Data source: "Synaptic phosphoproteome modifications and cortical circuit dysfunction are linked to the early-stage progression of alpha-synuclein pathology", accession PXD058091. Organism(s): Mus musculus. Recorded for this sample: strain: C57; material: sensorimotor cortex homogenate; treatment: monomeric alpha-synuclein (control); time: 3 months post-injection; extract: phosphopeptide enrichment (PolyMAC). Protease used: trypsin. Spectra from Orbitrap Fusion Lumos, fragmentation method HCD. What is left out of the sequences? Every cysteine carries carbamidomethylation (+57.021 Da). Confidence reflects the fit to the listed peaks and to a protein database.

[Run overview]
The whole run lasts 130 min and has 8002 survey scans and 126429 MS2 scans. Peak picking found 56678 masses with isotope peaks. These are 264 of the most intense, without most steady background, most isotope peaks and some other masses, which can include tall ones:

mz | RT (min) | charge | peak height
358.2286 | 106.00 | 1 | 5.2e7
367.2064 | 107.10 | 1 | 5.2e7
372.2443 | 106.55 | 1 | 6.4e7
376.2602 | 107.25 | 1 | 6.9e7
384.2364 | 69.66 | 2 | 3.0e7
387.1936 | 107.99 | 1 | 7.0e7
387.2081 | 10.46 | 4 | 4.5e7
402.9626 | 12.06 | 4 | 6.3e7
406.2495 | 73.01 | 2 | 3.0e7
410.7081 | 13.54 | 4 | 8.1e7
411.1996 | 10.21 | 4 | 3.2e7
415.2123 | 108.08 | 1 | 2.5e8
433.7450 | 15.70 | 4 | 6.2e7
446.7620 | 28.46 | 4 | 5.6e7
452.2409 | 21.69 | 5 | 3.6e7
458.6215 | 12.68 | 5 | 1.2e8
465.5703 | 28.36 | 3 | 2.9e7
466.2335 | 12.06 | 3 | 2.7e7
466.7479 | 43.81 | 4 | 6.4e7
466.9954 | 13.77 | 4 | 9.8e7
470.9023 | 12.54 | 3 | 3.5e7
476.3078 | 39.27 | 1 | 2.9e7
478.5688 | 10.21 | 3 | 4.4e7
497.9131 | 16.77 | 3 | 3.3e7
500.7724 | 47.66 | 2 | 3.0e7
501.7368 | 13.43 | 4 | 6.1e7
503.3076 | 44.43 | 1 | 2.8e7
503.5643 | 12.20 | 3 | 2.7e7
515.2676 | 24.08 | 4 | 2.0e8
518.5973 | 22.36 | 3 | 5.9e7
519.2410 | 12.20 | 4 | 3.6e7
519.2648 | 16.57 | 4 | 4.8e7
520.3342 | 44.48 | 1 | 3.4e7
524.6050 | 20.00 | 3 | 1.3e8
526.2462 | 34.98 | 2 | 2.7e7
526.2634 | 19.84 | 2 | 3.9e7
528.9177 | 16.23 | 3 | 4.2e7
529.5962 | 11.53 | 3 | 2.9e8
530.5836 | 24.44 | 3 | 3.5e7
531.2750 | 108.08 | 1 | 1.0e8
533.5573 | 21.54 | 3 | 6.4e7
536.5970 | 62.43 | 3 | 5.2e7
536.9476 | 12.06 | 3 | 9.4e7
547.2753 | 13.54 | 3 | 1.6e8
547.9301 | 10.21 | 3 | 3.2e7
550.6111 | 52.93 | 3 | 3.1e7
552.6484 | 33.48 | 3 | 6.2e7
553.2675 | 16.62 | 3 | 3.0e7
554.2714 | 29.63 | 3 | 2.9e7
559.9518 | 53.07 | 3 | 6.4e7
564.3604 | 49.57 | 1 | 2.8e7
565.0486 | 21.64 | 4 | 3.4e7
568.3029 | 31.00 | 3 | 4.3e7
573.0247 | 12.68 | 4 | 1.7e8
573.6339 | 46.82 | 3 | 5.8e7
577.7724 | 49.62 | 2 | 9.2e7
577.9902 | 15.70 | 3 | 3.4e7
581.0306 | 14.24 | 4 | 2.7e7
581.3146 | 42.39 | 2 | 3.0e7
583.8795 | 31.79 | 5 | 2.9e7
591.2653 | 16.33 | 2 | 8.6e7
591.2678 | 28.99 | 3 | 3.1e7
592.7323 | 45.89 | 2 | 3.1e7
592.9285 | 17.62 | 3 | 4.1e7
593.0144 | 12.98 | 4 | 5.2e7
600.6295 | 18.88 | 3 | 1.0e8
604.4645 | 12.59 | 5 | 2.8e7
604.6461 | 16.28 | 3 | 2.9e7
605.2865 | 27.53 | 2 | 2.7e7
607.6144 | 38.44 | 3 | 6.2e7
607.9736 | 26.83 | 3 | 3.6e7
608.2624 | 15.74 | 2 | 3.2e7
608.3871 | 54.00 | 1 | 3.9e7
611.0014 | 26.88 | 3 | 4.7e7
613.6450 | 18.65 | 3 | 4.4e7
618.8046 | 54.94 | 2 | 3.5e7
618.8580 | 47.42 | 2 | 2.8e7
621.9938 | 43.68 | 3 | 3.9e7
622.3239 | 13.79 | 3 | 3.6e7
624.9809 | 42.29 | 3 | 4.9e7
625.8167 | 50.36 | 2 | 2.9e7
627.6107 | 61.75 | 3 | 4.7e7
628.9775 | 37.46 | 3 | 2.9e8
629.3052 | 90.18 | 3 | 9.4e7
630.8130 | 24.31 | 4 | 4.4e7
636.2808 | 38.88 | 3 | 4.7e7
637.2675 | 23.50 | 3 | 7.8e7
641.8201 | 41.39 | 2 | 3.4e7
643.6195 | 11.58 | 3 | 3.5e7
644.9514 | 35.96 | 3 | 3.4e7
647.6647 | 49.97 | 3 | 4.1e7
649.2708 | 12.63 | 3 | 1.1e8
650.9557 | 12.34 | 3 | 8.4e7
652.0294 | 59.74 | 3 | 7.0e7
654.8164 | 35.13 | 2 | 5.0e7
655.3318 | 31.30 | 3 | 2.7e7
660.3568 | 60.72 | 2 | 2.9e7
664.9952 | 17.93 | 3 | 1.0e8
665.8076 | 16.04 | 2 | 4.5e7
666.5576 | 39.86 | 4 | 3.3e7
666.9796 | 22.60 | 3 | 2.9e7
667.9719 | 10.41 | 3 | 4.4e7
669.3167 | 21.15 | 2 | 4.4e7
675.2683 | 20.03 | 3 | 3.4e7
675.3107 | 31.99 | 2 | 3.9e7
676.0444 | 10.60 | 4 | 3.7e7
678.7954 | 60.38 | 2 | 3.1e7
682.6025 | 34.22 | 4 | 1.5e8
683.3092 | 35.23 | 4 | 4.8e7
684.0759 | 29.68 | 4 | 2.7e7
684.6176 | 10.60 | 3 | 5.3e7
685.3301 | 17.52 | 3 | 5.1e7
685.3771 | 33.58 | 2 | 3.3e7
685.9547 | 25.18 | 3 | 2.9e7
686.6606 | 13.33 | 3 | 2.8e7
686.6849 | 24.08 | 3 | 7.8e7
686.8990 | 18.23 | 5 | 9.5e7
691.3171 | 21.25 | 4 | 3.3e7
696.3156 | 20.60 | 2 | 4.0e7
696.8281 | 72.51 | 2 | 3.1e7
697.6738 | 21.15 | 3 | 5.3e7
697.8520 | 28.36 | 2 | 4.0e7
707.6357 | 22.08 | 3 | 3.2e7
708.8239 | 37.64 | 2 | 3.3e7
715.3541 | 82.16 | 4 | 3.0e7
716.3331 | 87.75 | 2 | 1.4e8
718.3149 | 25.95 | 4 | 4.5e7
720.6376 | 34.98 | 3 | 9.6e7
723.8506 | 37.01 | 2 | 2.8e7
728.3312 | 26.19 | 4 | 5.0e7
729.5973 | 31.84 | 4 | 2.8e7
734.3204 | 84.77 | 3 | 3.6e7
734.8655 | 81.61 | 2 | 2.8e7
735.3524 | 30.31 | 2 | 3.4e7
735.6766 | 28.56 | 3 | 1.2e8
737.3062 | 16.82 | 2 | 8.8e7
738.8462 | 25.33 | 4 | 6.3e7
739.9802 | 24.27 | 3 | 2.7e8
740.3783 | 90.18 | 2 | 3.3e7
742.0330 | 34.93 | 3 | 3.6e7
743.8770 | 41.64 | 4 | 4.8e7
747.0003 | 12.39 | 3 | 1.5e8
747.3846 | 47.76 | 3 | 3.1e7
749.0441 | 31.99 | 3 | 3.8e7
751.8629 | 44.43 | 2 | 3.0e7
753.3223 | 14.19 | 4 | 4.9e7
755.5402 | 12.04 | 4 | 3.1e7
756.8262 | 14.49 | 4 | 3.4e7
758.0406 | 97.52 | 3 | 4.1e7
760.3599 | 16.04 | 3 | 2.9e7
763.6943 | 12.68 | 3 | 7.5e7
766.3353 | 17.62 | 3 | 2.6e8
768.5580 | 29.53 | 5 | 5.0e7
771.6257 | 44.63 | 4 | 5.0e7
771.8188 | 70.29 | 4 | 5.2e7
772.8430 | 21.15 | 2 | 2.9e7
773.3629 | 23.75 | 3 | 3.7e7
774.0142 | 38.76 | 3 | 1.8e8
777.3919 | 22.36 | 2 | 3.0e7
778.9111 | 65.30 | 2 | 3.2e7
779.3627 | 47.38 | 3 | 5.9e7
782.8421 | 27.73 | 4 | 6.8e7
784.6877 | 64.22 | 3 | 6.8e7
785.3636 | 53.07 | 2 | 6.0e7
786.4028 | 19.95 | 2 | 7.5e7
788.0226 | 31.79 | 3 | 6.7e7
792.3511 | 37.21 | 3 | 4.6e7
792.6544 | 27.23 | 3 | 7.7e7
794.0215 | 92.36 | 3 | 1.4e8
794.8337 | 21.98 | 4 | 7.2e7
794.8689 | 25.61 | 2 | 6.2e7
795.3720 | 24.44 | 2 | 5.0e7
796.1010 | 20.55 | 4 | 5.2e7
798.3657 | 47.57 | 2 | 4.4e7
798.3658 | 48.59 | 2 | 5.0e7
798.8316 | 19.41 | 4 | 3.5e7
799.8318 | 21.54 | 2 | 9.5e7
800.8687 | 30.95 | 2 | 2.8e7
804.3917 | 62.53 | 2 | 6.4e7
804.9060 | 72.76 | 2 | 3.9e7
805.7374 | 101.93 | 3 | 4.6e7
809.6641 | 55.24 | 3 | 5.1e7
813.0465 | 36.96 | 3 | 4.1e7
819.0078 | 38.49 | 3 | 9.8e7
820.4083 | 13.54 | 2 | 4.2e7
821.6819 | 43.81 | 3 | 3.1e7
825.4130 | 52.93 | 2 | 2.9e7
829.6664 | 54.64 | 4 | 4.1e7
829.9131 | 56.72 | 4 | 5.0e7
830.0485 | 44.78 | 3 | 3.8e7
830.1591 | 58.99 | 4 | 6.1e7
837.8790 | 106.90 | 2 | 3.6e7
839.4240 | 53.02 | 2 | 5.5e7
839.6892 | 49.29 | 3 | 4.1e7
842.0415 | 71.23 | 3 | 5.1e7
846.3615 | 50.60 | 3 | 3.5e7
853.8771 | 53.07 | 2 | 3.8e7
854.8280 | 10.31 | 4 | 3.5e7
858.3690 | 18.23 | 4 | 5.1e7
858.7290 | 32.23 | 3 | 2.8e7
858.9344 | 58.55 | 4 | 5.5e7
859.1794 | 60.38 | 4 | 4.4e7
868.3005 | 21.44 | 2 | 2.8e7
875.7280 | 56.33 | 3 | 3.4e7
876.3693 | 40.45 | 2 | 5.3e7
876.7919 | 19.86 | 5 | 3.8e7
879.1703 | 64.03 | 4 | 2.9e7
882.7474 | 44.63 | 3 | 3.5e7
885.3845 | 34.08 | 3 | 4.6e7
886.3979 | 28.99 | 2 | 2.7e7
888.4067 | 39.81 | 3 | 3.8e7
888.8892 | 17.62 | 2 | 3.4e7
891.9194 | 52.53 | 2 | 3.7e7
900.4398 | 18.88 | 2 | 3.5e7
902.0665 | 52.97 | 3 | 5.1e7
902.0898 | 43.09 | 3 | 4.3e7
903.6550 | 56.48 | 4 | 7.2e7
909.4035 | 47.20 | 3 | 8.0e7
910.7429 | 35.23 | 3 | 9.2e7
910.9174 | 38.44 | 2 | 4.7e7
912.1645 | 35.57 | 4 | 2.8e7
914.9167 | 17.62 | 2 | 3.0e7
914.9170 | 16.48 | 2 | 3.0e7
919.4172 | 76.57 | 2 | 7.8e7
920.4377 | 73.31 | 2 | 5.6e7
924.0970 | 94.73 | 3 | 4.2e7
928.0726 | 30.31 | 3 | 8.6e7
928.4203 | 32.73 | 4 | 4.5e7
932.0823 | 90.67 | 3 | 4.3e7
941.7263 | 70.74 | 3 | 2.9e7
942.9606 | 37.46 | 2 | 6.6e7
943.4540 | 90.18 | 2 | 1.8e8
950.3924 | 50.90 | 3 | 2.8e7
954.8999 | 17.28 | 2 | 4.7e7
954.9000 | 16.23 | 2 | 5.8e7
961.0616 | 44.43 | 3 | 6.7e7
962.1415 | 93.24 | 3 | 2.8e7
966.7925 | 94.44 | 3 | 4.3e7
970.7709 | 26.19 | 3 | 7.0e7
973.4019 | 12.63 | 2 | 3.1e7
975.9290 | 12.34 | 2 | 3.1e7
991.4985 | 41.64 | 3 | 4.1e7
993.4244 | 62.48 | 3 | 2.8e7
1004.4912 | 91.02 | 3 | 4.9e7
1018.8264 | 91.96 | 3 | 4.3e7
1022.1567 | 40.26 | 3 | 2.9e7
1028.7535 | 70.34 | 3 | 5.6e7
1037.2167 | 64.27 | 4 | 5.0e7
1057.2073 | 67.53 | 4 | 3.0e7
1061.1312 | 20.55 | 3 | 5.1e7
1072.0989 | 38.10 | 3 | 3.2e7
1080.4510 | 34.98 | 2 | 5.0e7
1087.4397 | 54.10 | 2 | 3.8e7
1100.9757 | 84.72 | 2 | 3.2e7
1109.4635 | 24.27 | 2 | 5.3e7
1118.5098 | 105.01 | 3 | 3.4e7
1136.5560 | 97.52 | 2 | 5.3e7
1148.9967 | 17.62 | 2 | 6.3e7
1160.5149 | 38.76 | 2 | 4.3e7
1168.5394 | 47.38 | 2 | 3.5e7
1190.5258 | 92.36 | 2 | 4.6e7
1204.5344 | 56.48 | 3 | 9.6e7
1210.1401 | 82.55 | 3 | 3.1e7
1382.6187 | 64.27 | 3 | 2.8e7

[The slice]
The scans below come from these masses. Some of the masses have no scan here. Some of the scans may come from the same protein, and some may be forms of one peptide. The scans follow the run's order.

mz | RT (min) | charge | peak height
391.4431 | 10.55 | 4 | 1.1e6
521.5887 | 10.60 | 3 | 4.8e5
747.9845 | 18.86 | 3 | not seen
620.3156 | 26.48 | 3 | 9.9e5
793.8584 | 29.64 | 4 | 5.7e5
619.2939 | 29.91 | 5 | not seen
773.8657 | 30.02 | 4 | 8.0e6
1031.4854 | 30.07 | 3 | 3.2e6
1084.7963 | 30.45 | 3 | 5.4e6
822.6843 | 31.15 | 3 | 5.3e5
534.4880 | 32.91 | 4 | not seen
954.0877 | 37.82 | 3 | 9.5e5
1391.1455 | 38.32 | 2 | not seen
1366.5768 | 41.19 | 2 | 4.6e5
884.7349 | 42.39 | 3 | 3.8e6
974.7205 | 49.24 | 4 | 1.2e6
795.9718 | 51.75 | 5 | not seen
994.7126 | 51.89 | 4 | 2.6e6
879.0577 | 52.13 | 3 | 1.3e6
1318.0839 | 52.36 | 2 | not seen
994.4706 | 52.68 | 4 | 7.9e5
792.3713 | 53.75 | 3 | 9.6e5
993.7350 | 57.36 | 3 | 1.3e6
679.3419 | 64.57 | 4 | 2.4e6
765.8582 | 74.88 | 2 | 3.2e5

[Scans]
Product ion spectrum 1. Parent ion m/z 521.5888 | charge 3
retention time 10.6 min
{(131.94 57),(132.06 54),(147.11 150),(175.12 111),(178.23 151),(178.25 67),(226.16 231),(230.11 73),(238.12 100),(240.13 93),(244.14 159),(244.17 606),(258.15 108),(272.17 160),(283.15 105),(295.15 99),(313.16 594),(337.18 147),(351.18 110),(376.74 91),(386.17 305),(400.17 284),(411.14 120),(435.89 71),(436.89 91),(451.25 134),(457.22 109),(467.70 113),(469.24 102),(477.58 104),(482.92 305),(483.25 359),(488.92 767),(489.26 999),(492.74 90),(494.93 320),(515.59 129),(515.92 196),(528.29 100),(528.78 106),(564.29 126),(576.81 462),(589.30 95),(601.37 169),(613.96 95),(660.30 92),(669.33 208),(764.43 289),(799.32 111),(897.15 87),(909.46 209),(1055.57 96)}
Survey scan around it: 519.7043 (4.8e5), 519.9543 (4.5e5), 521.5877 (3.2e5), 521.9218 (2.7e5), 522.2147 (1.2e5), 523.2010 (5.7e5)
Top candidate: RSS(+79.97)PPGHYTQKPK - 0.95; else RS(+79.97)SPPGHYTQKPK - 0.05
Marked peaks for the first candidate: y1 at 147.11, y2-H2O at 226.16, TQ internal at 230.11, b2 at 244.14, y2 at 244.17, b3-H3PO4 at 313.16, b7-H3PO4 2+ at 351.18, b7 2+ at 400.17, b3 at 411.14, y7 2+ at 451.25, parent-H3PO4 3+ at 488.92, parent-H3PO4 3+ isotope at 489.26, parent-H2O 3+ at 515.59, parent-NH3 3+ at 515.92, y9 2+ at 528.29, y9 2+ isotope at 528.78, b6-H3PO4 at 564.29, y10 2+ at 576.81, y5 at 601.37, b11 2+ at 660.30, y6 at 764.43, b7 at 799.32, y9 at 1055.57

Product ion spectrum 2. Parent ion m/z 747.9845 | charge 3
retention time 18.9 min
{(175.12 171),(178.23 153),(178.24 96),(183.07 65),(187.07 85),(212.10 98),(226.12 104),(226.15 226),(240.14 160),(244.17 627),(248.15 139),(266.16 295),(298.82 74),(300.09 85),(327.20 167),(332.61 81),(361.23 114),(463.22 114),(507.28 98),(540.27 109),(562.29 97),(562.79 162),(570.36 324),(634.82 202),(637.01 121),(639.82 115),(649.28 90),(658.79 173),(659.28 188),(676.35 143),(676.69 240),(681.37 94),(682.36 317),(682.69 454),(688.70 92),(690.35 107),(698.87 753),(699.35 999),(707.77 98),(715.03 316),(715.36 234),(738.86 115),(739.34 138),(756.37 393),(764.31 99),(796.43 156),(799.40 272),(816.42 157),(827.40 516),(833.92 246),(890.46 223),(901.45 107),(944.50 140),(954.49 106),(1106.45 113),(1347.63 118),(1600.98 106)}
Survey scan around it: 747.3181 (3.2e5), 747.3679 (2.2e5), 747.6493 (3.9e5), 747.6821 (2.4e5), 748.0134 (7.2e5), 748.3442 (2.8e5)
Top candidate: TARPNSEAPLSGS(+79.97)EDADDSNK picked at isotope +1 - 0.45; else TARPNSEAPLS(+79.97)GSEDADDSNK picked at isotope +1 - 0.45
Marked peaks for the first candidate: y4 at 463.22, b11 2+ at 562.79, y6 at 649.28, y13-H3PO4 2+ at 658.79, y13-H3PO4 2+ isotope at 659.28, y13 2+ at 707.77, b7-NH3 at 739.34, b7 at 756.37, y7 at 764.31, b8 at 827.40

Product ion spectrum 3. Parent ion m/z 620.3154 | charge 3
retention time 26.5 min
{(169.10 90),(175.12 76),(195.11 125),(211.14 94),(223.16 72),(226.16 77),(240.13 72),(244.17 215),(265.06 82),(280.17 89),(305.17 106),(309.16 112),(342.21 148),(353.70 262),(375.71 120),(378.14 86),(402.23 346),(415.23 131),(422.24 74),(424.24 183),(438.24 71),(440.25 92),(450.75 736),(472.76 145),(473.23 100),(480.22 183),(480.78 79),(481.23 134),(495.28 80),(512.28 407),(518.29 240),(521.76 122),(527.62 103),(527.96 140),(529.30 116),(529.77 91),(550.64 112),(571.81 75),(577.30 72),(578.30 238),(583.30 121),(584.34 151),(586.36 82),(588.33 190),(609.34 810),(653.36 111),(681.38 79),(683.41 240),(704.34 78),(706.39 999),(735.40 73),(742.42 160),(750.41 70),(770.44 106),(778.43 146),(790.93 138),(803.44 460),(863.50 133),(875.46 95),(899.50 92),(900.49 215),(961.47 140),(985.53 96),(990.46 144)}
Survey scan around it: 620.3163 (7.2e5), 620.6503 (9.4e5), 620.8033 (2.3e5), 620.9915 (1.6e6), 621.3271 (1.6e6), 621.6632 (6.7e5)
Top candidate: VNHEPEPASGASPGATIPK - 0.90
Marked peaks: y2-H2O at 226.16, y2 at 244.17, y7 2+ at 342.21, b4 at 480.22, y6 at 586.36, y7 at 683.41, y8 at 770.44, y11 at 985.53

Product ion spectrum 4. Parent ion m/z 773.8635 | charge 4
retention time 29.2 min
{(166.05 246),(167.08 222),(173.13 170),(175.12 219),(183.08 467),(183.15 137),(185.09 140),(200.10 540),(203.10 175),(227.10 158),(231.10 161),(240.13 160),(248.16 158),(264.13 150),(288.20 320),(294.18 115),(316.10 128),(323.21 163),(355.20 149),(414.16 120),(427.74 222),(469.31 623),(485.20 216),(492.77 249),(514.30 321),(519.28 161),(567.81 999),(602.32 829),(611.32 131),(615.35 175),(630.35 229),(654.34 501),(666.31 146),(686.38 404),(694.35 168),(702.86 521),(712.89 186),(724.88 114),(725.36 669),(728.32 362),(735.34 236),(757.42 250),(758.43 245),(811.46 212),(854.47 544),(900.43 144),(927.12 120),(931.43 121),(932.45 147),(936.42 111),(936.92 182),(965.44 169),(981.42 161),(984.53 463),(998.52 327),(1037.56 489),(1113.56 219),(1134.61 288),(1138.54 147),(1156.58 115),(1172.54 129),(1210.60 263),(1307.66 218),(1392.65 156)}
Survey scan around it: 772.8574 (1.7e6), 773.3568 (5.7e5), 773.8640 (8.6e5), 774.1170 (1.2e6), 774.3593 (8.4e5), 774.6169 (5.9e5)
Top candidate: AQPSDNAPEKGNKS(+79.97)PSPPPDGSPAATPEIR - 0.55; else AQPSDNAPEKGNKSPS(+79.97)PPPDGSPAATPEIR - 0.25; else AQPS(+79.97)DNAPEKGNKSPSPPPDGSPAATPEIR - 0.10
Marked peaks for the first candidate: y1 at 175.12, b2-NH3 at 183.08, b2 at 200.10, PAA internal at 240.13, y2 at 288.20, PEK internal at 355.20, PSDN internal at 414.16, y8 2+ at 427.74, PSDNA internal at 485.20, y4 at 514.30, y5 at 615.35, y13 2+ at 654.34, y6 at 686.38, y14-NH3 2+ at 694.35, y14 2+ at 702.86, y7 at 757.42, y8 at 854.47, y10 at 998.52, y11 at 1113.56, y12 at 1210.60, y13 at 1307.66

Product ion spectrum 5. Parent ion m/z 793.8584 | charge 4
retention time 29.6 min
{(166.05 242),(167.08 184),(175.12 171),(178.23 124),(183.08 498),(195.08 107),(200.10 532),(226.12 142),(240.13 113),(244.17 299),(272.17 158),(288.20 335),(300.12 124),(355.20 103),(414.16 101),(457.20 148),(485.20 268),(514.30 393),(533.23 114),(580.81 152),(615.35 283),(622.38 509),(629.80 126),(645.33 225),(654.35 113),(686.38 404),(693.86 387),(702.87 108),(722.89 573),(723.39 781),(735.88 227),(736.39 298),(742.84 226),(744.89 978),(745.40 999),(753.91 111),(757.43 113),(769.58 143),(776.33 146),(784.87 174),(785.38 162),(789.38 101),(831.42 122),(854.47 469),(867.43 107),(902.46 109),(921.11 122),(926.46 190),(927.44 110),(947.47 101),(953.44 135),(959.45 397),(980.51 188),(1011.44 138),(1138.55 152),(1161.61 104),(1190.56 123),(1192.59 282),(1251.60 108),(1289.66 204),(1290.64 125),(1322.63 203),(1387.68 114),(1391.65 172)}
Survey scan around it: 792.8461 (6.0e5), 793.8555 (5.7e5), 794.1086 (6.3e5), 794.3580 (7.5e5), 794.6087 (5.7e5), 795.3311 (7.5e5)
Top candidate: AQPSDNAPEKGNKS(+79.97)PSPPPDGS(+79.97)PAATPEIR - 0.50; else AQPSDNAPEKGNKSPS(+79.97)PPPDGS(+79.97)PAATPEIR - 0.30; else AQPS(+79.97)DNAPEKGNKSPSPPPDGS(+79.97)PAATPEIR - 0.05
Marked peaks for the first candidate: y1 at 175.12, b2-NH3 at 183.08, b2 at 200.10, PAA internal at 240.13, y2 at 288.20, PSD internal at 300.12, PEK internal at 355.20, PSDN internal at 414.16, PSDNA internal at 485.20, y4 at 514.30, y5 at 615.35, y13-H3PO4 2+ at 645.33, y6 at 686.38, y14-H3PO4 2+ at 693.86, y14 2+ at 742.84, y7 at 757.43, y8 at 854.47, y10-H3PO4 at 980.51, y12-H3PO4 at 1192.59, y13-H3PO4 at 1289.66

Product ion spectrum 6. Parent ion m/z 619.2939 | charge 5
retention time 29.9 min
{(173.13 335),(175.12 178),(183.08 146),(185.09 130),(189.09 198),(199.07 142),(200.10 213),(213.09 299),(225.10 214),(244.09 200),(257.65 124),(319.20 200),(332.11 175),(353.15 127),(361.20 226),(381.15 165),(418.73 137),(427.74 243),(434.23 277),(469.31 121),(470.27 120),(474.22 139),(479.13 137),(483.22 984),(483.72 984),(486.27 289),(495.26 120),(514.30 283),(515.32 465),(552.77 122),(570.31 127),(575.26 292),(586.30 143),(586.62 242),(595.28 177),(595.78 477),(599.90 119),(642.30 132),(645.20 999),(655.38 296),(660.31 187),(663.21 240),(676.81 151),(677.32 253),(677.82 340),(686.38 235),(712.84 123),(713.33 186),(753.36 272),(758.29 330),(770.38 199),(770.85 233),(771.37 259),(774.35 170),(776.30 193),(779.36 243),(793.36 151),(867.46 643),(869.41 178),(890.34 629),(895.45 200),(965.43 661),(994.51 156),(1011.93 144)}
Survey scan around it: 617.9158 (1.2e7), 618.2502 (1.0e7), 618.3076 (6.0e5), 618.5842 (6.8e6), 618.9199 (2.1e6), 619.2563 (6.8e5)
Top candidate: AQPSDNAPEKGNKSPS(+79.97)PPPDGSPAATPEIR - 0.25; else AQPSDNAPEKGNKSPSPPPDGS(+79.97)PAATPEIR - 0.20; else AQPSDNAPEKGNKS(+79.97)PSPPPDGSPAATPEIR - 0.10
Marked peaks for the first candidate: y1 at 175.12, b2-NH3 at 183.08, b2 at 200.10, y4 2+ at 257.65, y8-H2O 2+ at 418.73, y8 2+ at 427.74, y4 at 514.30, y6 at 686.38, b14 2+ at 712.84, y22 3+ at 771.37

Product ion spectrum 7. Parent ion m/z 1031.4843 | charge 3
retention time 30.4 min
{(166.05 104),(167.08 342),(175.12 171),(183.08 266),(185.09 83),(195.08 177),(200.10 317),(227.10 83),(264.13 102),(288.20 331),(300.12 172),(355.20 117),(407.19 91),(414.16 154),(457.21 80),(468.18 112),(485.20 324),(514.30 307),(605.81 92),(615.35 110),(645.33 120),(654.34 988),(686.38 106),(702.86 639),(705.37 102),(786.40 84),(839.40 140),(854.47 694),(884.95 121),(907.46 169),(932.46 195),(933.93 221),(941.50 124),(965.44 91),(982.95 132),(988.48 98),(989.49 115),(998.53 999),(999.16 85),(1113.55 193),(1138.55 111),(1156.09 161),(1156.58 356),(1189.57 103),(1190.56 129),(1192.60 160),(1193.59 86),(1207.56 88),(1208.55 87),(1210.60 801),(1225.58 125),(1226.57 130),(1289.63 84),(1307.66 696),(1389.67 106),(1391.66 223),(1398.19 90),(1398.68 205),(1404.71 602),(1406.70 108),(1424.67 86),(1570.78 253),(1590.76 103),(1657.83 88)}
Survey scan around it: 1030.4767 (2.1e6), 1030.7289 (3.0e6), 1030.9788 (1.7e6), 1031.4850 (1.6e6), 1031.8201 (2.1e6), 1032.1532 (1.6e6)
Top candidate: AQPSDNAPEKGNKSPS(+79.97)PPPDGSPAATPEIR - 0.90; else AQPSDNAPEKGNKS(+79.97)PSPPPDGSPAATPEIR - 0.10
Marked peaks for the first candidate: PS-H2O internal at 167.08, y1 at 175.12, b2-NH3 at 183.08, PS internal at 185.09, b2 at 200.10, PE internal at 227.10, y2 at 288.20, PSD internal at 300.12, PEK internal at 355.20, PPPD internal at 407.19, PSDN internal at 414.16, PSDNA internal at 485.20, y4 at 514.30, y12 2+ at 605.81, y5 at 615.35, y13-H2O 2+ at 645.33, y13 2+ at 654.34, y6 at 686.38, y14 2+ at 702.86, y8 at 854.47, y18-NH3 2+ at 933.93, y9 at 941.50, y10 at 998.53, y11 at 1113.55, y23-H3PO4 2+ at 1156.09, y23-H3PO4 2+ isotope at 1156.58, b25-H3PO4 2+ at 1190.56, y12-H2O at 1192.60, y12-NH3 at 1193.59, y12 at 1210.60, y13-H2O at 1289.63, y13 at 1307.66, y28-H3PO4 2+ at 1398.19, y14 at 1404.71, b14 at 1424.67, y16-H3PO4 at 1570.78, b16-H3PO4 at 1590.76, y17-H3PO4 at 1657.83

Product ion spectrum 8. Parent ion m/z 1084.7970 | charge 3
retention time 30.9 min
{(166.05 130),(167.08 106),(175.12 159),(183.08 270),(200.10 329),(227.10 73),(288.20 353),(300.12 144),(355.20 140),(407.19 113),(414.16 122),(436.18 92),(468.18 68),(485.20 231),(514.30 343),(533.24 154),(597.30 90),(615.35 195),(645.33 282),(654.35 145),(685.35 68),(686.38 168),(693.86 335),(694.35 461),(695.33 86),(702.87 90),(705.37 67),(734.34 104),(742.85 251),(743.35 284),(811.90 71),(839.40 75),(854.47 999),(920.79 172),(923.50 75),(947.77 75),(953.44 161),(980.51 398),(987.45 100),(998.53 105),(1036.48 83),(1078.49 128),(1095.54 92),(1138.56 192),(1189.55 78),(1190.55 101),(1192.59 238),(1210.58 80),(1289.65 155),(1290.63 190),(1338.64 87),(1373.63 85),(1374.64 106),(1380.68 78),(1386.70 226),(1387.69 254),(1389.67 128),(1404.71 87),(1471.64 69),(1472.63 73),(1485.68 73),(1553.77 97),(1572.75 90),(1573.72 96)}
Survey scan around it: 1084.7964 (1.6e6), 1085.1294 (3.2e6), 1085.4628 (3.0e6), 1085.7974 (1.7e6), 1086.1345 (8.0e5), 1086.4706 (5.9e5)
Against scan 7, this peptide measures about 159.94 Da heavier. The peaks in common include scan 7's b2, y1, y2, y4, y5, y6 and y8.
Top candidate: AQPSDNAPEKGNKS(+79.97)PS(+79.97)PPPDGS(+79.97)PAATPEIR - 0.75; else AQPS(+79.97)DNAPEKGNKSPS(+79.97)PPPDGS(+79.97)PAATPEIR - 0.05; else AQPS(+79.97)DNAPEKGNKS(+79.97)PSPPPDGS(+79.97)PAATPEIR - 0.05
Marked peaks for the first candidate: y1 at 175.12, b2-NH3 at 183.08, b2 at 200.10, PE internal at 227.10, y2 at 288.20, PSD internal at 300.12, PEK internal at 355.20, PPPD internal at 407.19, PSDN internal at 414.16, PSDNA internal at 485.20, y4 at 514.30, y5 at 615.35, y13-H3PO4 2+ at 645.33, y6 at 686.38, y14-H3PO4 2+ at 693.86, y14 2+ at 742.85, y14 2+ isotope at 743.35, y8 at 854.47, y9-H3PO4 at 923.50, y10-H3PO4 at 980.51, y10 at 1078.49, y11-H3PO4 at 1095.54, y12-H3PO4 at 1192.59, y13-H3PO4 at 1289.65, y14-H3PO4 at 1386.70, y14-H3PO4 isotope at 1387.69

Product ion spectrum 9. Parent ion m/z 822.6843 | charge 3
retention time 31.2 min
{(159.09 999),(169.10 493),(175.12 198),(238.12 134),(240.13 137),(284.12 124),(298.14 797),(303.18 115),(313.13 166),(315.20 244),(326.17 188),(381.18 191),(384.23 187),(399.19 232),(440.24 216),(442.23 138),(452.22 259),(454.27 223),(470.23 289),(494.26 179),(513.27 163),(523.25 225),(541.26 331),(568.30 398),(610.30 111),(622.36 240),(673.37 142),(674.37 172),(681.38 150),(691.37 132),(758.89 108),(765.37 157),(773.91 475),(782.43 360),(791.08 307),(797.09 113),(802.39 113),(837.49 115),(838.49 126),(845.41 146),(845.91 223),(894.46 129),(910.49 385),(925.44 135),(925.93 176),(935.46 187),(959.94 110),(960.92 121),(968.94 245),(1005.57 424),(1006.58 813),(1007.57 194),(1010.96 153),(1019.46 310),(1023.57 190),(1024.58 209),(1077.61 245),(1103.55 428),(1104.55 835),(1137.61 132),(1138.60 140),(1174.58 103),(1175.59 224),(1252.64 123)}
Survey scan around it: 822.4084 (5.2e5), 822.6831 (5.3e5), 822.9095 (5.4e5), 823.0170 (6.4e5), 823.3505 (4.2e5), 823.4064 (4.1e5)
Top candidate: GSWTSCSSGS(+79.97)HDNIQTIQHQR - 0.35; else GSWTSCS(+79.97)SGSHDNIQTIQHQR - 0.30; else GSWTSCSS(+79.97)GSHDNIQTIQHQR - 0.30
Marked peaks for the first candidate: immonium W at 159.09, y1 at 175.12, y2 at 303.18, b3-H2O at 313.13, y3 at 440.24, y4 at 568.30, y5 at 681.38, y6 at 782.43, y15-H3PO4 2+ at 845.41, y15-H3PO4 2+ isotope at 845.91, y7 at 910.49, y17-H3PO4 2+ at 968.94, y18-H3PO4 2+ at 1019.46, y8 at 1023.57, y8 isotope at 1024.58, y9 at 1137.61, y10 at 1252.64

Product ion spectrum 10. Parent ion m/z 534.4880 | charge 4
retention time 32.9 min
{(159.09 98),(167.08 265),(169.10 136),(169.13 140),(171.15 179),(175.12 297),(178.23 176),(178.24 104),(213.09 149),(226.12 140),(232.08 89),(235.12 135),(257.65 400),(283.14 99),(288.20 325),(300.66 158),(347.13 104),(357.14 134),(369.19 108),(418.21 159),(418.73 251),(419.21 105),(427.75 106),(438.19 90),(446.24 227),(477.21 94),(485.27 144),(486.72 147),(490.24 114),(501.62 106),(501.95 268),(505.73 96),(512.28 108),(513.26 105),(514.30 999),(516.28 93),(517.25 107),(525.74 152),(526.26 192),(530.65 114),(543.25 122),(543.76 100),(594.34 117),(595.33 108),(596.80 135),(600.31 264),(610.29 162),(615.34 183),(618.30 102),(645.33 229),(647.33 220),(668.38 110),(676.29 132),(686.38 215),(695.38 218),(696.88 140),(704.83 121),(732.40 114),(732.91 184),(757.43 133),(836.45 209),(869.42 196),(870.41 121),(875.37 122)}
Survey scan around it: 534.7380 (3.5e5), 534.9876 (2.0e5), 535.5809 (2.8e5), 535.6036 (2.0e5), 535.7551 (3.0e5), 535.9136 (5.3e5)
Top candidate: GNKS(+79.97)PSPPPDGS(+79.97)PAATPEIR - 0.45; else GNKSPS(+79.97)PPPDGS(+79.97)PAATPEIR - 0.35; else GNKS(+79.97)PS(+79.97)PPPDGSPAATPEIR - 0.20
Marked peaks for the first candidate: y1 at 175.12, y4 2+ at 257.65, b3-NH3 at 283.14, y2 at 288.20, b4-H3PO4 at 369.19, y8-H2O 2+ at 418.73, y8 2+ at 427.75, y4 at 514.30, y12-H3PO4 2+ at 596.80, y5 at 615.34, y13-H3PO4 2+ at 645.33, y6-H2O at 668.38, b14-H3PO4 2+ at 676.29, y6 at 686.38, y7 at 757.43, y8-H2O at 836.45, b18-H3PO4 2+ at 875.37

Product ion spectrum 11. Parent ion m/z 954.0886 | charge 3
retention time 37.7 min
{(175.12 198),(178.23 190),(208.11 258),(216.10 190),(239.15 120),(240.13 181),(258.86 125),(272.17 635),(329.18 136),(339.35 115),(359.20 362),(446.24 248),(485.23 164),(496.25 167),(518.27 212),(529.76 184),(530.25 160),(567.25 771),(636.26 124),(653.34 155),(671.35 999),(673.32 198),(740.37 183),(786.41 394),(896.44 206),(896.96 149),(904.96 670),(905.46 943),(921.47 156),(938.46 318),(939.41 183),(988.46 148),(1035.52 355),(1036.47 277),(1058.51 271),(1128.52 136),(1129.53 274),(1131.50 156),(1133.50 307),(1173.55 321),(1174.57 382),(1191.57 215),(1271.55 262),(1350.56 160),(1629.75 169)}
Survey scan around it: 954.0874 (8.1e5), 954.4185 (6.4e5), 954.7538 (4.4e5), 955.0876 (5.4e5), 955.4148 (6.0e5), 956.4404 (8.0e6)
Top candidate: KQAEDTISNASSQLSS(+79.97)PPTS(+79.97)PQSSPR - 0.55; else KQAEDTISNASSQLS(+79.97)SPPTS(+79.97)PQSSPR - 0.25
Marked peaks for the first candidate: y1 at 175.12, SQ internal at 216.10, b2-H2O at 239.15, b2-NH3 at 240.13, y2 at 272.17, SQL internal at 329.18, y3 at 359.20, y4 at 446.24, b9-H2O 2+ at 485.23, y10-H3PO4 2+ at 518.27, b10 2+ at 529.76, y10 2+ at 567.25, y6-H2O at 653.34, y6 at 671.35, b6 at 673.32, y7-H3PO4 at 740.37, b7 at 786.41, y9-H3PO4 at 938.46, y8 at 939.41, y10-H3PO4 at 1035.52, b10 at 1058.51, b11-NH3 at 1128.52, y10 at 1133.50, b16-H3PO4 at 1629.75

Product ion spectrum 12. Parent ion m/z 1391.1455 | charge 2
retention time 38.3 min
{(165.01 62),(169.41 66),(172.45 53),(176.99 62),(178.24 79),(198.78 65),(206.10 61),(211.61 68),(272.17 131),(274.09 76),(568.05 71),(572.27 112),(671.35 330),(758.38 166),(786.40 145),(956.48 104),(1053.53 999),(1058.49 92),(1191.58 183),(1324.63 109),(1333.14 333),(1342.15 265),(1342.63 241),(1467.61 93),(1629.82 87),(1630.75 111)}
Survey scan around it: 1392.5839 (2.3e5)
Top candidate: KQAEDTISNASSQLSS(+79.97)PPTSPQSSPR picked at isotope +1 - 0.60; else KQAEDTISNAS(+79.97)SQLSSPPTSPQSSPR picked at isotope +1 - 0.10; else KQAEDTISNASS(+79.97)QLSSPPTSPQSSPR picked at isotope +1 - 0.05; else KQAEDTIS(+79.97)NASSQLSSPPTSPQSSPR picked at isotope +1 - 0.05
Marked peaks for the first candidate: y2 at 272.17, b5 at 572.27, y6 at 671.35, y7 at 758.38, b7 at 786.40, y9 at 956.48, y10 at 1053.53, b13-H2O at 1342.63

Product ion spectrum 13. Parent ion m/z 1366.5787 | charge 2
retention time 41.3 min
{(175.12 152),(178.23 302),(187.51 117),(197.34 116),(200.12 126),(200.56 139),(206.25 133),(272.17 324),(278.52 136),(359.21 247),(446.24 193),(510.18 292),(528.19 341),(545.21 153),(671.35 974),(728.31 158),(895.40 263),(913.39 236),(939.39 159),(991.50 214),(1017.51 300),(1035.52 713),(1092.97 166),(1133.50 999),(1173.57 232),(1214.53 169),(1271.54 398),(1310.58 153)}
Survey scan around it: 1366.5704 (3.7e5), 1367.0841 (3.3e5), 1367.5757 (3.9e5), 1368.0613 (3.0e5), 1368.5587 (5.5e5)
Top candidate: QAEDTISNASSQLSS(+79.97)PPTS(+79.97)PQSSPR - 0.65; else QAEDTISNASS(+79.97)QLSSPPTS(+79.97)PQSSPR - 0.05; else QAEDTISNAS(+79.97)SQLSSPPTS(+79.97)PQSSPR - 0.05; else QAEDTISNASSQLSS(+79.97)PPT(+79.97)SPQSSPR - 0.05
Marked peaks for the first candidate: y1 at 175.12, y2 at 272.17, y3 at 359.21, y4 at 446.24, b5-NH3 at 528.19, b5 at 545.21, y6 at 671.35, b7-NH3 at 728.31, b9-NH3 at 913.39, y8 at 939.39, y10-H3PO4 at 1035.52, y10 at 1133.50, b12-H2O at 1214.53

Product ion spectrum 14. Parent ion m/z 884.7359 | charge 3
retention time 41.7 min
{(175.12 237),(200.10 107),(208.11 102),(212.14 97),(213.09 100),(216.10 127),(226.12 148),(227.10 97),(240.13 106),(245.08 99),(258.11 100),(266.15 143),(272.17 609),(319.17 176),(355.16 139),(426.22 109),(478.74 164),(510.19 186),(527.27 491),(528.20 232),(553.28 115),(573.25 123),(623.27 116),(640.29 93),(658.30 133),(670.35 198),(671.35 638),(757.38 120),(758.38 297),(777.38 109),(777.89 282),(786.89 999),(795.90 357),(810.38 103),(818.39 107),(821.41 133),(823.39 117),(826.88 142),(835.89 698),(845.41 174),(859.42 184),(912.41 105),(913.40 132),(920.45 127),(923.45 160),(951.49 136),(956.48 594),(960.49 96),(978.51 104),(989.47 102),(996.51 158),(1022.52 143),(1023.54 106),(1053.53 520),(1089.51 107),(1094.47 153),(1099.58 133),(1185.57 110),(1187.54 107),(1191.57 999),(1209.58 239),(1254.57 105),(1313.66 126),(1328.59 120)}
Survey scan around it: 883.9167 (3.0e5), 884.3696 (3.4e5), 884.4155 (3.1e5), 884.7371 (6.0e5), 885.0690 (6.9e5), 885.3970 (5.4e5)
Top candidate: QAEDTISNASSQLSS(+79.97)PPTSPQSSPR - 0.60; else QAEDTISNASSQLS(+79.97)SPPTSPQSSPR - 0.25
Marked peaks for the first candidate: y1 at 175.12, b2 at 200.10, y2 at 272.17, y9 2+ at 478.74, y10 2+ at 527.27, b5-NH3 at 528.20, b6-H2O at 640.29, b6 at 658.30, y6 at 671.35, y7 at 758.38, y8 at 859.42, b9-H2O at 912.41, b9-NH3 at 913.40, y9 at 956.48, y10 at 1053.53, y12-H3PO4 at 1209.58, b13-NH3 at 1328.59

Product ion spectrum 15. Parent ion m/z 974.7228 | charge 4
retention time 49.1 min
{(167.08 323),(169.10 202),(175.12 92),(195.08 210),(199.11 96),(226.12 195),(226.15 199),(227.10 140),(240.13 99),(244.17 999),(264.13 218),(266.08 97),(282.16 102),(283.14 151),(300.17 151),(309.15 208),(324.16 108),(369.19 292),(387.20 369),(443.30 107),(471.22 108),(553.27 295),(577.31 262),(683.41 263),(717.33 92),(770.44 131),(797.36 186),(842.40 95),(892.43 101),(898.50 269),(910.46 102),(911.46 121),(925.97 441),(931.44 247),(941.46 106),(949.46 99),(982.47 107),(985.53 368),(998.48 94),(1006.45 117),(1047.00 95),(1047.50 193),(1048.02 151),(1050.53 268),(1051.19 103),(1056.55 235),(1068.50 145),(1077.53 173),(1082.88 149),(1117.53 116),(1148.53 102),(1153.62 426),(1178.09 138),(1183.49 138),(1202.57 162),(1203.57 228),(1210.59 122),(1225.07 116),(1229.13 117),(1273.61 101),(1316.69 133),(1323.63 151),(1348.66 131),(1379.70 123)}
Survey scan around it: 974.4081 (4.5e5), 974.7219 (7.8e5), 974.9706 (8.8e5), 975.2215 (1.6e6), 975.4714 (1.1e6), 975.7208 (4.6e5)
Top candidate: GNKSPS(+79.97)PPPDGSPAATPEIRVNHEPEPASGASPGATIPK picked at isotope +1 - 0.45; else GNKSPSPPPDGS(+79.97)PAATPEIRVNHEPEPASGASPGATIPK picked at isotope +1 - 0.25; else GNKSPSPPPDGSPAAT(+79.97)PEIRVN(+0.98)HEPEPASGASPGATIPK - 0.10; else GNKSPSPPPDGSPAAT(+79.97)PEIRVNHEPEPASGASPGATIPK picked at isotope +1 - 0.05
Marked peaks for the first candidate: PA internal at 169.10, TP internal at 199.11, PGA internal at 226.12, y2-H2O at 226.15, PE internal at 227.10, PAA internal at 240.13, y2 at 244.17, b3-H2O at 282.16, b3-NH3 at 283.14, b3 at 300.17, PEP internal at 324.16, b4-H2O at 369.19, b4 at 387.20, PASGAS internal at 471.22, b6-H3PO4 at 553.27, y13 2+ at 577.31, y7 at 683.41, y8 at 770.44, y10 at 898.50, y11 at 985.53, y12 at 1056.55, b21 2+ at 1068.50, y13 at 1153.62, y15 at 1379.70

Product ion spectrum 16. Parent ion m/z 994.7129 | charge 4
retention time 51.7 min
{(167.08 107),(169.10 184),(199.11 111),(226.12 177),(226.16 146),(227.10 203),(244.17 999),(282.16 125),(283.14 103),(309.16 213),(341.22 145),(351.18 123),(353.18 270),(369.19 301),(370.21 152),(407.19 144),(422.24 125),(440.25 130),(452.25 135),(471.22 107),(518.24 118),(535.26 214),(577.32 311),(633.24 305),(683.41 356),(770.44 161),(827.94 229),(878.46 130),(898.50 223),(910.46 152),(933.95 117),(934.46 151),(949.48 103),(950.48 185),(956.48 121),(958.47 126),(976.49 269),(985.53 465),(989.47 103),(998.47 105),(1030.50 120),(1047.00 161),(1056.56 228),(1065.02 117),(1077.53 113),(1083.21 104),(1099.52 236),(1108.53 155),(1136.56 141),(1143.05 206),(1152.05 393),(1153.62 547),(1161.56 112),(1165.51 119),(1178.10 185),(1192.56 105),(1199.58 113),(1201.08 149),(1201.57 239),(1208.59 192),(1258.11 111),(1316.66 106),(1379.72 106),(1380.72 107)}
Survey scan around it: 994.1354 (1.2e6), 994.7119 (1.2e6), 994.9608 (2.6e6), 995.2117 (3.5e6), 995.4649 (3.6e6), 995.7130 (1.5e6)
Against scan 3, this peptide measures about 2116.90 Da heavier. The peaks in common include scan 3's y2, y7, y8 and y11.
Top candidate: GNKS(+79.97)PS(+79.97)PPPDGSPAATPEIRVN(+0.98)HEPEPASGASPGATIPK - 0.70; else GNKS(+79.97)PS(+79.97)PPPDGSPAATPEIRVNHEPEPASGASPGATIPK picked at isotope +1 - 0.10
Marked peaks for the first candidate: PGA internal at 226.12, y2-H2O at 226.16, y2 at 244.17, b3-H2O at 282.16, b3-NH3 at 283.14, b4-H3PO4 at 369.19, PPPD internal at 407.19, PGATI internal at 440.25, PASGAS internal at 471.22, y13 2+ at 577.32, b6-H3PO4 at 633.24, y7 at 683.41, y8 at 770.44, y10 at 898.50, y11 at 985.53, y12 at 1056.56, y13 at 1153.62, y23 2+ at 1178.10, y15 at 1379.72, y15 isotope at 1380.72

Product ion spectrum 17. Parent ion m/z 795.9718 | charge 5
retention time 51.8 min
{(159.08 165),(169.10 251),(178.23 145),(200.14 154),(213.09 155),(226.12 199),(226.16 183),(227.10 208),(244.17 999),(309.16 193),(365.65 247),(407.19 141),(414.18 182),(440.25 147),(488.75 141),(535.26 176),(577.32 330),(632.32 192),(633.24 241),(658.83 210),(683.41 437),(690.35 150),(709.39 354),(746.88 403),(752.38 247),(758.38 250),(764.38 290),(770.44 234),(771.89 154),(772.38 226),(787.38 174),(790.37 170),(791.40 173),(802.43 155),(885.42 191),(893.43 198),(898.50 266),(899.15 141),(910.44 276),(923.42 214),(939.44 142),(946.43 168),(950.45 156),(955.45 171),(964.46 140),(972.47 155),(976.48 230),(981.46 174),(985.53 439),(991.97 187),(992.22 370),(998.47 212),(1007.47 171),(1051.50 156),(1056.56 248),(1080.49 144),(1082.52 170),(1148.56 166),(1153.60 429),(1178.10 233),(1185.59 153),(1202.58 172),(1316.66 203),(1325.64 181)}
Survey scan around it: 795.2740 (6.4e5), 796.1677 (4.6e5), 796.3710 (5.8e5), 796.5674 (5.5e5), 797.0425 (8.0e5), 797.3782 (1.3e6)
Top candidate: GNKS(+79.97)PS(+79.97)PPPDGSPAATPEIRVNHEPEPASGASPGATIPK picked at isotope +1 - 0.40; else GNKS(+79.97)PSPPPDGS(+79.97)PAATPEIRVN(+0.98)HEPEPASGASPGATIPK - 0.35
Marked peaks for the first candidate: PGA internal at 226.12, y2-H2O at 226.16, y2 at 244.17, b7-H3PO4 2+ at 365.65, PPPD internal at 407.19, b8-H3PO4 2+ at 414.18, PGATI internal at 440.25, y13 2+ at 577.32, b6-H3PO4 at 633.24, y7 at 683.41, y15 2+ at 690.35, y8 at 770.44, y10 at 898.50, y11 at 985.53, y12 at 1056.56, y13 at 1153.60

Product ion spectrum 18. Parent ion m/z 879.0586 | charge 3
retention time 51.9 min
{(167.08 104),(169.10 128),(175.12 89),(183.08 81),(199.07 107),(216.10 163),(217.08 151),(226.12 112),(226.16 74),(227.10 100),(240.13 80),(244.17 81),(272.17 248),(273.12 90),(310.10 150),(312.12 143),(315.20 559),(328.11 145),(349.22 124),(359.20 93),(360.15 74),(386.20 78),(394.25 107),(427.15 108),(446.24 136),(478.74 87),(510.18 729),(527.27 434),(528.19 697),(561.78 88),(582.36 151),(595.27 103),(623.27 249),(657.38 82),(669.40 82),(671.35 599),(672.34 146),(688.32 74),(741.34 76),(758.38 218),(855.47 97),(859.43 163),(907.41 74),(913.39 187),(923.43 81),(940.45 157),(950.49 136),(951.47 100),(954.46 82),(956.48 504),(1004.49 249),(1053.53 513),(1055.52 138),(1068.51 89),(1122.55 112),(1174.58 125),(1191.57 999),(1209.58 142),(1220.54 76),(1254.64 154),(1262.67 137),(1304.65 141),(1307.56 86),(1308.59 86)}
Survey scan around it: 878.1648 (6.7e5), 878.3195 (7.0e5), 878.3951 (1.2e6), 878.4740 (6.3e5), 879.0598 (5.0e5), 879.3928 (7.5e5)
Top candidate: (-17.03)-QAEDTISNASSQLSS(+79.97)PPTSPQSSPR - 0.98
Marked peaks: y1 at 175.12, b2 at 183.08, DT-H2O internal at 199.07, SQ internal at 216.10, DT internal at 217.08, PQ internal at 226.12, y2 at 272.17, SNA internal at 273.12, b3 at 312.12, y3 at 359.20, SNAS internal at 360.15, ISNA internal at 386.20, b4 at 427.15, y4 at 446.24, y9 2+ at 478.74, b5-H2O at 510.18, y10 2+ at 527.27, b5 at 528.19, y11-H3PO4 2+ at 561.78, b6-H2O at 623.27, y6 at 671.35, y7-NH3 at 741.34, y7 at 758.38, y8 at 859.43, b9 at 913.39, y9 at 956.48, y10 at 1053.53, y11-H3PO4 at 1122.55, y12-H3PO4 at 1209.58, y11 at 1220.54, y12 at 1307.56

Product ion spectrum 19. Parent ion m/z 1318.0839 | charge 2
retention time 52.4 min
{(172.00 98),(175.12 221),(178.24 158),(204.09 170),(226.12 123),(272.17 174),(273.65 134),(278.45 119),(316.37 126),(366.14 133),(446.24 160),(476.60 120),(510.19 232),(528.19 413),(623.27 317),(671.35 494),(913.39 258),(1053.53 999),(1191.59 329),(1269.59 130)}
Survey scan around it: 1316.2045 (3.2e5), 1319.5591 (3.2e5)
Same neutral mass as scan 18, at another charge and at about the same time. The peaks in common include that scan's b5, b9, y1, y2, y4, y6 and y10.
Top candidate: (-17.03)-QAEDTISNASSQLSS(+79.97)PPTSPQSSPR - 0.65; else (-17.03)-QAEDTISNASSQLS(+79.97)SPPTSPQSSPR - 0.10; else (-17.03)-QAEDTISNASS(+79.97)QLSSPPTSPQSSPR - 0.05; else (-17.03)-QAEDTISNAS(+79.97)SQLSSPPTSPQSSPR - 0.05
Marked peaks for the first candidate: y1 at 175.12, PQ internal at 226.12, y2 at 272.17, y4 at 446.24, b5-H2O at 510.19, b5 at 528.19, b6-H2O at 623.27, y6 at 671.35, b9 at 913.39, y10 at 1053.53

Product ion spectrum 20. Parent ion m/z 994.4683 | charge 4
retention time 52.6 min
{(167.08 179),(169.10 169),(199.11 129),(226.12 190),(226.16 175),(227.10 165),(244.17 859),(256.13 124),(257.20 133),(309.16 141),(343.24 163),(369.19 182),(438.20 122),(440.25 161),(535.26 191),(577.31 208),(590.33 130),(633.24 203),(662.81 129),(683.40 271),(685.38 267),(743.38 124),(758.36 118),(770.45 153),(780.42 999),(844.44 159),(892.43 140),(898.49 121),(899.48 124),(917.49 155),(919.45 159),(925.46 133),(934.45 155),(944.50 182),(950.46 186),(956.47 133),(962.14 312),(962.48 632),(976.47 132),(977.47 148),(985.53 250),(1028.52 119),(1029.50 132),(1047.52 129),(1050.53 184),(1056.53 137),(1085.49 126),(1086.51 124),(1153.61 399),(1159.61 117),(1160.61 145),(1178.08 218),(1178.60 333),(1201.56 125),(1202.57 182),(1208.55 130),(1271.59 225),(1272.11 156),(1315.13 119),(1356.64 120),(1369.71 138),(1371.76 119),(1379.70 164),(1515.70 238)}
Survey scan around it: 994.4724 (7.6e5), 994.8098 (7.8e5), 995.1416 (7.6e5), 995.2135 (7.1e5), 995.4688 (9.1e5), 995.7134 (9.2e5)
Top candidate: GNKS(+79.97)PS(+79.97)PPPDGSPAATPEIRVNHEPEPASGASPGATIPK - 0.40; else GNKS(+79.97)PSPPPDGS(+79.97)PAATPEIRVNHEPEPASGASPGATIPK - 0.10; else GNKS(+79.97)PSPPPDGSPAAT(+79.97)PEIRVNHEPEPASGASPGATIPK - 0.05
Marked peaks for the first candidate: PGA internal at 226.12, y2-H2O at 226.16, y2 at 244.17, SPA internal at 256.13, b4-H3PO4 at 369.19, y13 2+ at 577.31, b6-H3PO4 at 633.24, y7 at 683.40, y8 at 770.45, y10 at 898.49, y11 at 985.53, y13 at 1153.61, y15 at 1379.70

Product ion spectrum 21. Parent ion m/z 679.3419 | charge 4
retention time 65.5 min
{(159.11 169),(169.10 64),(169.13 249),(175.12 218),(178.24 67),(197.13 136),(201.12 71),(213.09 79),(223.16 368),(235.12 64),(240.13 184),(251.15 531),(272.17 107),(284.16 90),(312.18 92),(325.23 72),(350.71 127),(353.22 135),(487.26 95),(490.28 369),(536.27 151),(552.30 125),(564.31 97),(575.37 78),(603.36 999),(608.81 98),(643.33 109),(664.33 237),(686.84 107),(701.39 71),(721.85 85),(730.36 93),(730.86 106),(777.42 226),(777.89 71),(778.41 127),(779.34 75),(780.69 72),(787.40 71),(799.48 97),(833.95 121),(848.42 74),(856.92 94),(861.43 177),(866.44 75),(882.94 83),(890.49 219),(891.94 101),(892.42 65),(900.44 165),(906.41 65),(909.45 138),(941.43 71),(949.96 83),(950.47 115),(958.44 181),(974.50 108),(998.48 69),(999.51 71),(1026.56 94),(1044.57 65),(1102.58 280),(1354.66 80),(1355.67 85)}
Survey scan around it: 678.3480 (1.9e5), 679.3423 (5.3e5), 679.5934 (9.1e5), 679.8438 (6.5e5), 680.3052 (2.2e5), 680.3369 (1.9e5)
Top candidate: HIPAALPVSGTLSSS(+79.97)NPDLLQSHHR - 0.80; else HIPAALPVSGTLSS(+79.97)SNPDLLQSHHR - 0.15
Marked peaks for the first candidate: PA internal at 169.10, PV-CO internal at 169.13, y1 at 175.12, PV internal at 197.13, LS internal at 201.12, PD internal at 213.09, a2 at 223.16, PAA internal at 240.13, b2 at 251.15, PVS internal at 284.16, y2 at 312.18, b7 2+ at 350.71, IPAA internal at 353.22, b5 at 490.28, y4 at 536.27, b6 at 603.36, y10 2+ at 608.81, y11-H3PO4 2+ at 643.33, y5 at 664.33, y12-H3PO4 2+ at 686.84, y13-H3PO4 2+ at 730.36, y13-H3PO4 2+ isotope at 730.86, y6 at 777.42, y13 2+ at 779.34, b8 at 799.48, y7 at 890.49, y16-NH3 2+ at 906.41, y17-H3PO4 2+ at 909.45, y17 2+ at 958.44, y9 at 1102.58

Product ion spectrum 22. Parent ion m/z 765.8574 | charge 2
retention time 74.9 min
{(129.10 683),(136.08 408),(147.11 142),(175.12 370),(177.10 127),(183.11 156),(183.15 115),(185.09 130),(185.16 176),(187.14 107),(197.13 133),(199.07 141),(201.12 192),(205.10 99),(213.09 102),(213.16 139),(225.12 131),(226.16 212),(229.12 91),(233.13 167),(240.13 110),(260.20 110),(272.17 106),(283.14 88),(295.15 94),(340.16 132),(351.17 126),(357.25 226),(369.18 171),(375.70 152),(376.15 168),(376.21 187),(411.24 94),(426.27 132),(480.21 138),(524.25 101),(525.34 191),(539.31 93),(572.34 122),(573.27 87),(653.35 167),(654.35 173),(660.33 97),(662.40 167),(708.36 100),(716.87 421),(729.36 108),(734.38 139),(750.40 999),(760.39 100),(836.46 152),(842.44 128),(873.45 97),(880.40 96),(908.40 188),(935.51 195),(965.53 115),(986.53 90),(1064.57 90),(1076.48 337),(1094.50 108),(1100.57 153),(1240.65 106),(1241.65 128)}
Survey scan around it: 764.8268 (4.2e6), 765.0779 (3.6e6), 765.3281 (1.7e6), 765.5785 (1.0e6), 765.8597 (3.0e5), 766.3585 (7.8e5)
Top candidate: (-17.03)-QLGSECLHVS(+79.97)PKI - 0.99
Marked peaks: a2 at 197.13, b2 at 225.12, y2 at 260.20, b4-H2O at 351.17, y3 at 357.25, b4 at 369.18, y4-H3PO4 at 426.27, b5-H2O at 480.21, y4 at 524.25, y5-H3PO4 at 525.34, y6-H3PO4 at 662.40, parent-H3PO4 2+ at 716.87, y6 at 760.39, y7 at 873.45, a8 at 880.40, b8 at 908.40, y8-H3PO4 at 935.51, y9-H3PO4 at 1064.57, b10-H3PO4 at 1076.48

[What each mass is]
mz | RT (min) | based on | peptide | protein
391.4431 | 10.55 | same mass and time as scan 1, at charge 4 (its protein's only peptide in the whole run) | RSS(+79.97)PPGHYTQKPK (site uncertain) | Ociad1 (rests on one peptide)
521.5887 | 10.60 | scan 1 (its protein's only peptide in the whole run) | RSS(+79.97)PPGHYTQKPK (site uncertain) | Ociad1 (rests on one peptide)
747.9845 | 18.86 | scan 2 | TARPNSEAPLSGS(+79.97)EDADDSNK picked at isotope +1 (site uncertain) | Eif5b
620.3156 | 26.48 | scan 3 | VNHEPEPASGASPGATIPK | Bin1
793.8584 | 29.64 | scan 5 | AQPSDNAPEKGNKS(+79.97)PSPPPDGS(+79.97)PAATPEIR (site uncertain) | Bin1
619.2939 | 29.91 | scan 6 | AQPSDNAPEKGNKSPS(+79.97)PPPDGSPAATPEIR (only a guess) | Bin1, if the peptide is right
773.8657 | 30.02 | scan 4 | AQPSDNAPEKGNKS(+79.97)PSPPPDGSPAATPEIR (site uncertain) | Bin1
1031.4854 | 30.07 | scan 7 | AQPSDNAPEKGNKSPS(+79.97)PPPDGSPAATPEIR (site uncertain) | Bin1
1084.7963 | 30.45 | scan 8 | AQPSDNAPEKGNKS(+79.97)PS(+79.97)PPPDGS(+79.97)PAATPEIR (site uncertain) | Bin1
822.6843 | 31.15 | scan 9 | GSWTSCSSGS(+79.97)HDNIQTIQHQR (site uncertain) | Rapgef2
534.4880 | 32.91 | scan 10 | GNKS(+79.97)PSPPPDGS(+79.97)PAATPEIR (site uncertain) | Bin1
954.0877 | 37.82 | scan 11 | KQAEDTISNASSQLSS(+79.97)PPTS(+79.97)PQSSPR (site uncertain) | Rapgef2
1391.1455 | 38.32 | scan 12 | KQAEDTISNASSQLSS(+79.97)PPTSPQSSPR picked at isotope +1 (site uncertain) | Rapgef2
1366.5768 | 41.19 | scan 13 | QAEDTISNASSQLSS(+79.97)PPTS(+79.97)PQSSPR (uncertain) | Rapgef2, if the peptide is right
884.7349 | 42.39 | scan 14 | QAEDTISNASSQLSS(+79.97)PPTSPQSSPR (site uncertain) | Rapgef2
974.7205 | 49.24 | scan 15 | GNKSPS(+79.97)PPPDGSPAATPEIRVNHEPEPASGASPGATIPK picked at isotope +1 (modification uncertain) | Bin1
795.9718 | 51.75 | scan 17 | GNKS(+79.97)PS(+79.97)PPPDGSPAATPEIRVNHEPEPASGASPGATIPK picked at isotope +1 (only a guess) | Bin1, if the peptide is right
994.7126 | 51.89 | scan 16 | GNKS(+79.97)PS(+79.97)PPPDGSPAATPEIRVN(+0.98)HEPEPASGASPGATIPK (uncertain) | Bin1, if the peptide is right
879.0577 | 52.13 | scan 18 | (-17.03)-QAEDTISNASSQLSS(+79.97)PPTSPQSSPR | Rapgef2
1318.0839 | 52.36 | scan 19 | (-17.03)-QAEDTISNASSQLSS(+79.97)PPTSPQSSPR (site uncertain) | Rapgef2
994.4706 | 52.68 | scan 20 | GNKS(+79.97)PS(+79.97)PPPDGSPAATPEIRVNHEPEPASGASPGATIPK (only a guess) | Bin1, if the peptide is right
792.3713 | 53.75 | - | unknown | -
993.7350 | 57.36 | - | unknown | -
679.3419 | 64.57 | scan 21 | HIPAALPVSGTLSSS(+79.97)NPDLLQSHHR (site uncertain) | Rapgef2
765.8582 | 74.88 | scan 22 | (-17.03)-QLGSECLHVS(+79.97)PKI | Acot1

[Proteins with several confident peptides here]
- Scans 3, 4, 5, 7, 8, 10 and 15: 4 peptides of Myc box-dependent-interacting protein 1 (Bin1, O08539). These scans cover residues 283-331 of its 588 residues. Scans 6, 16, 17 and 20 may belong here too.
- Scans 9, 11, 12, 14, 18, 19 and 21: 4 peptides of Rap guanine nucleotide exchange factor 2 (Rapgef2, Q8CHG7). These scans cover residues 571-595, 1100-1125 and 1246-1266 of its 1496 residues. Scan 13 may belong here too.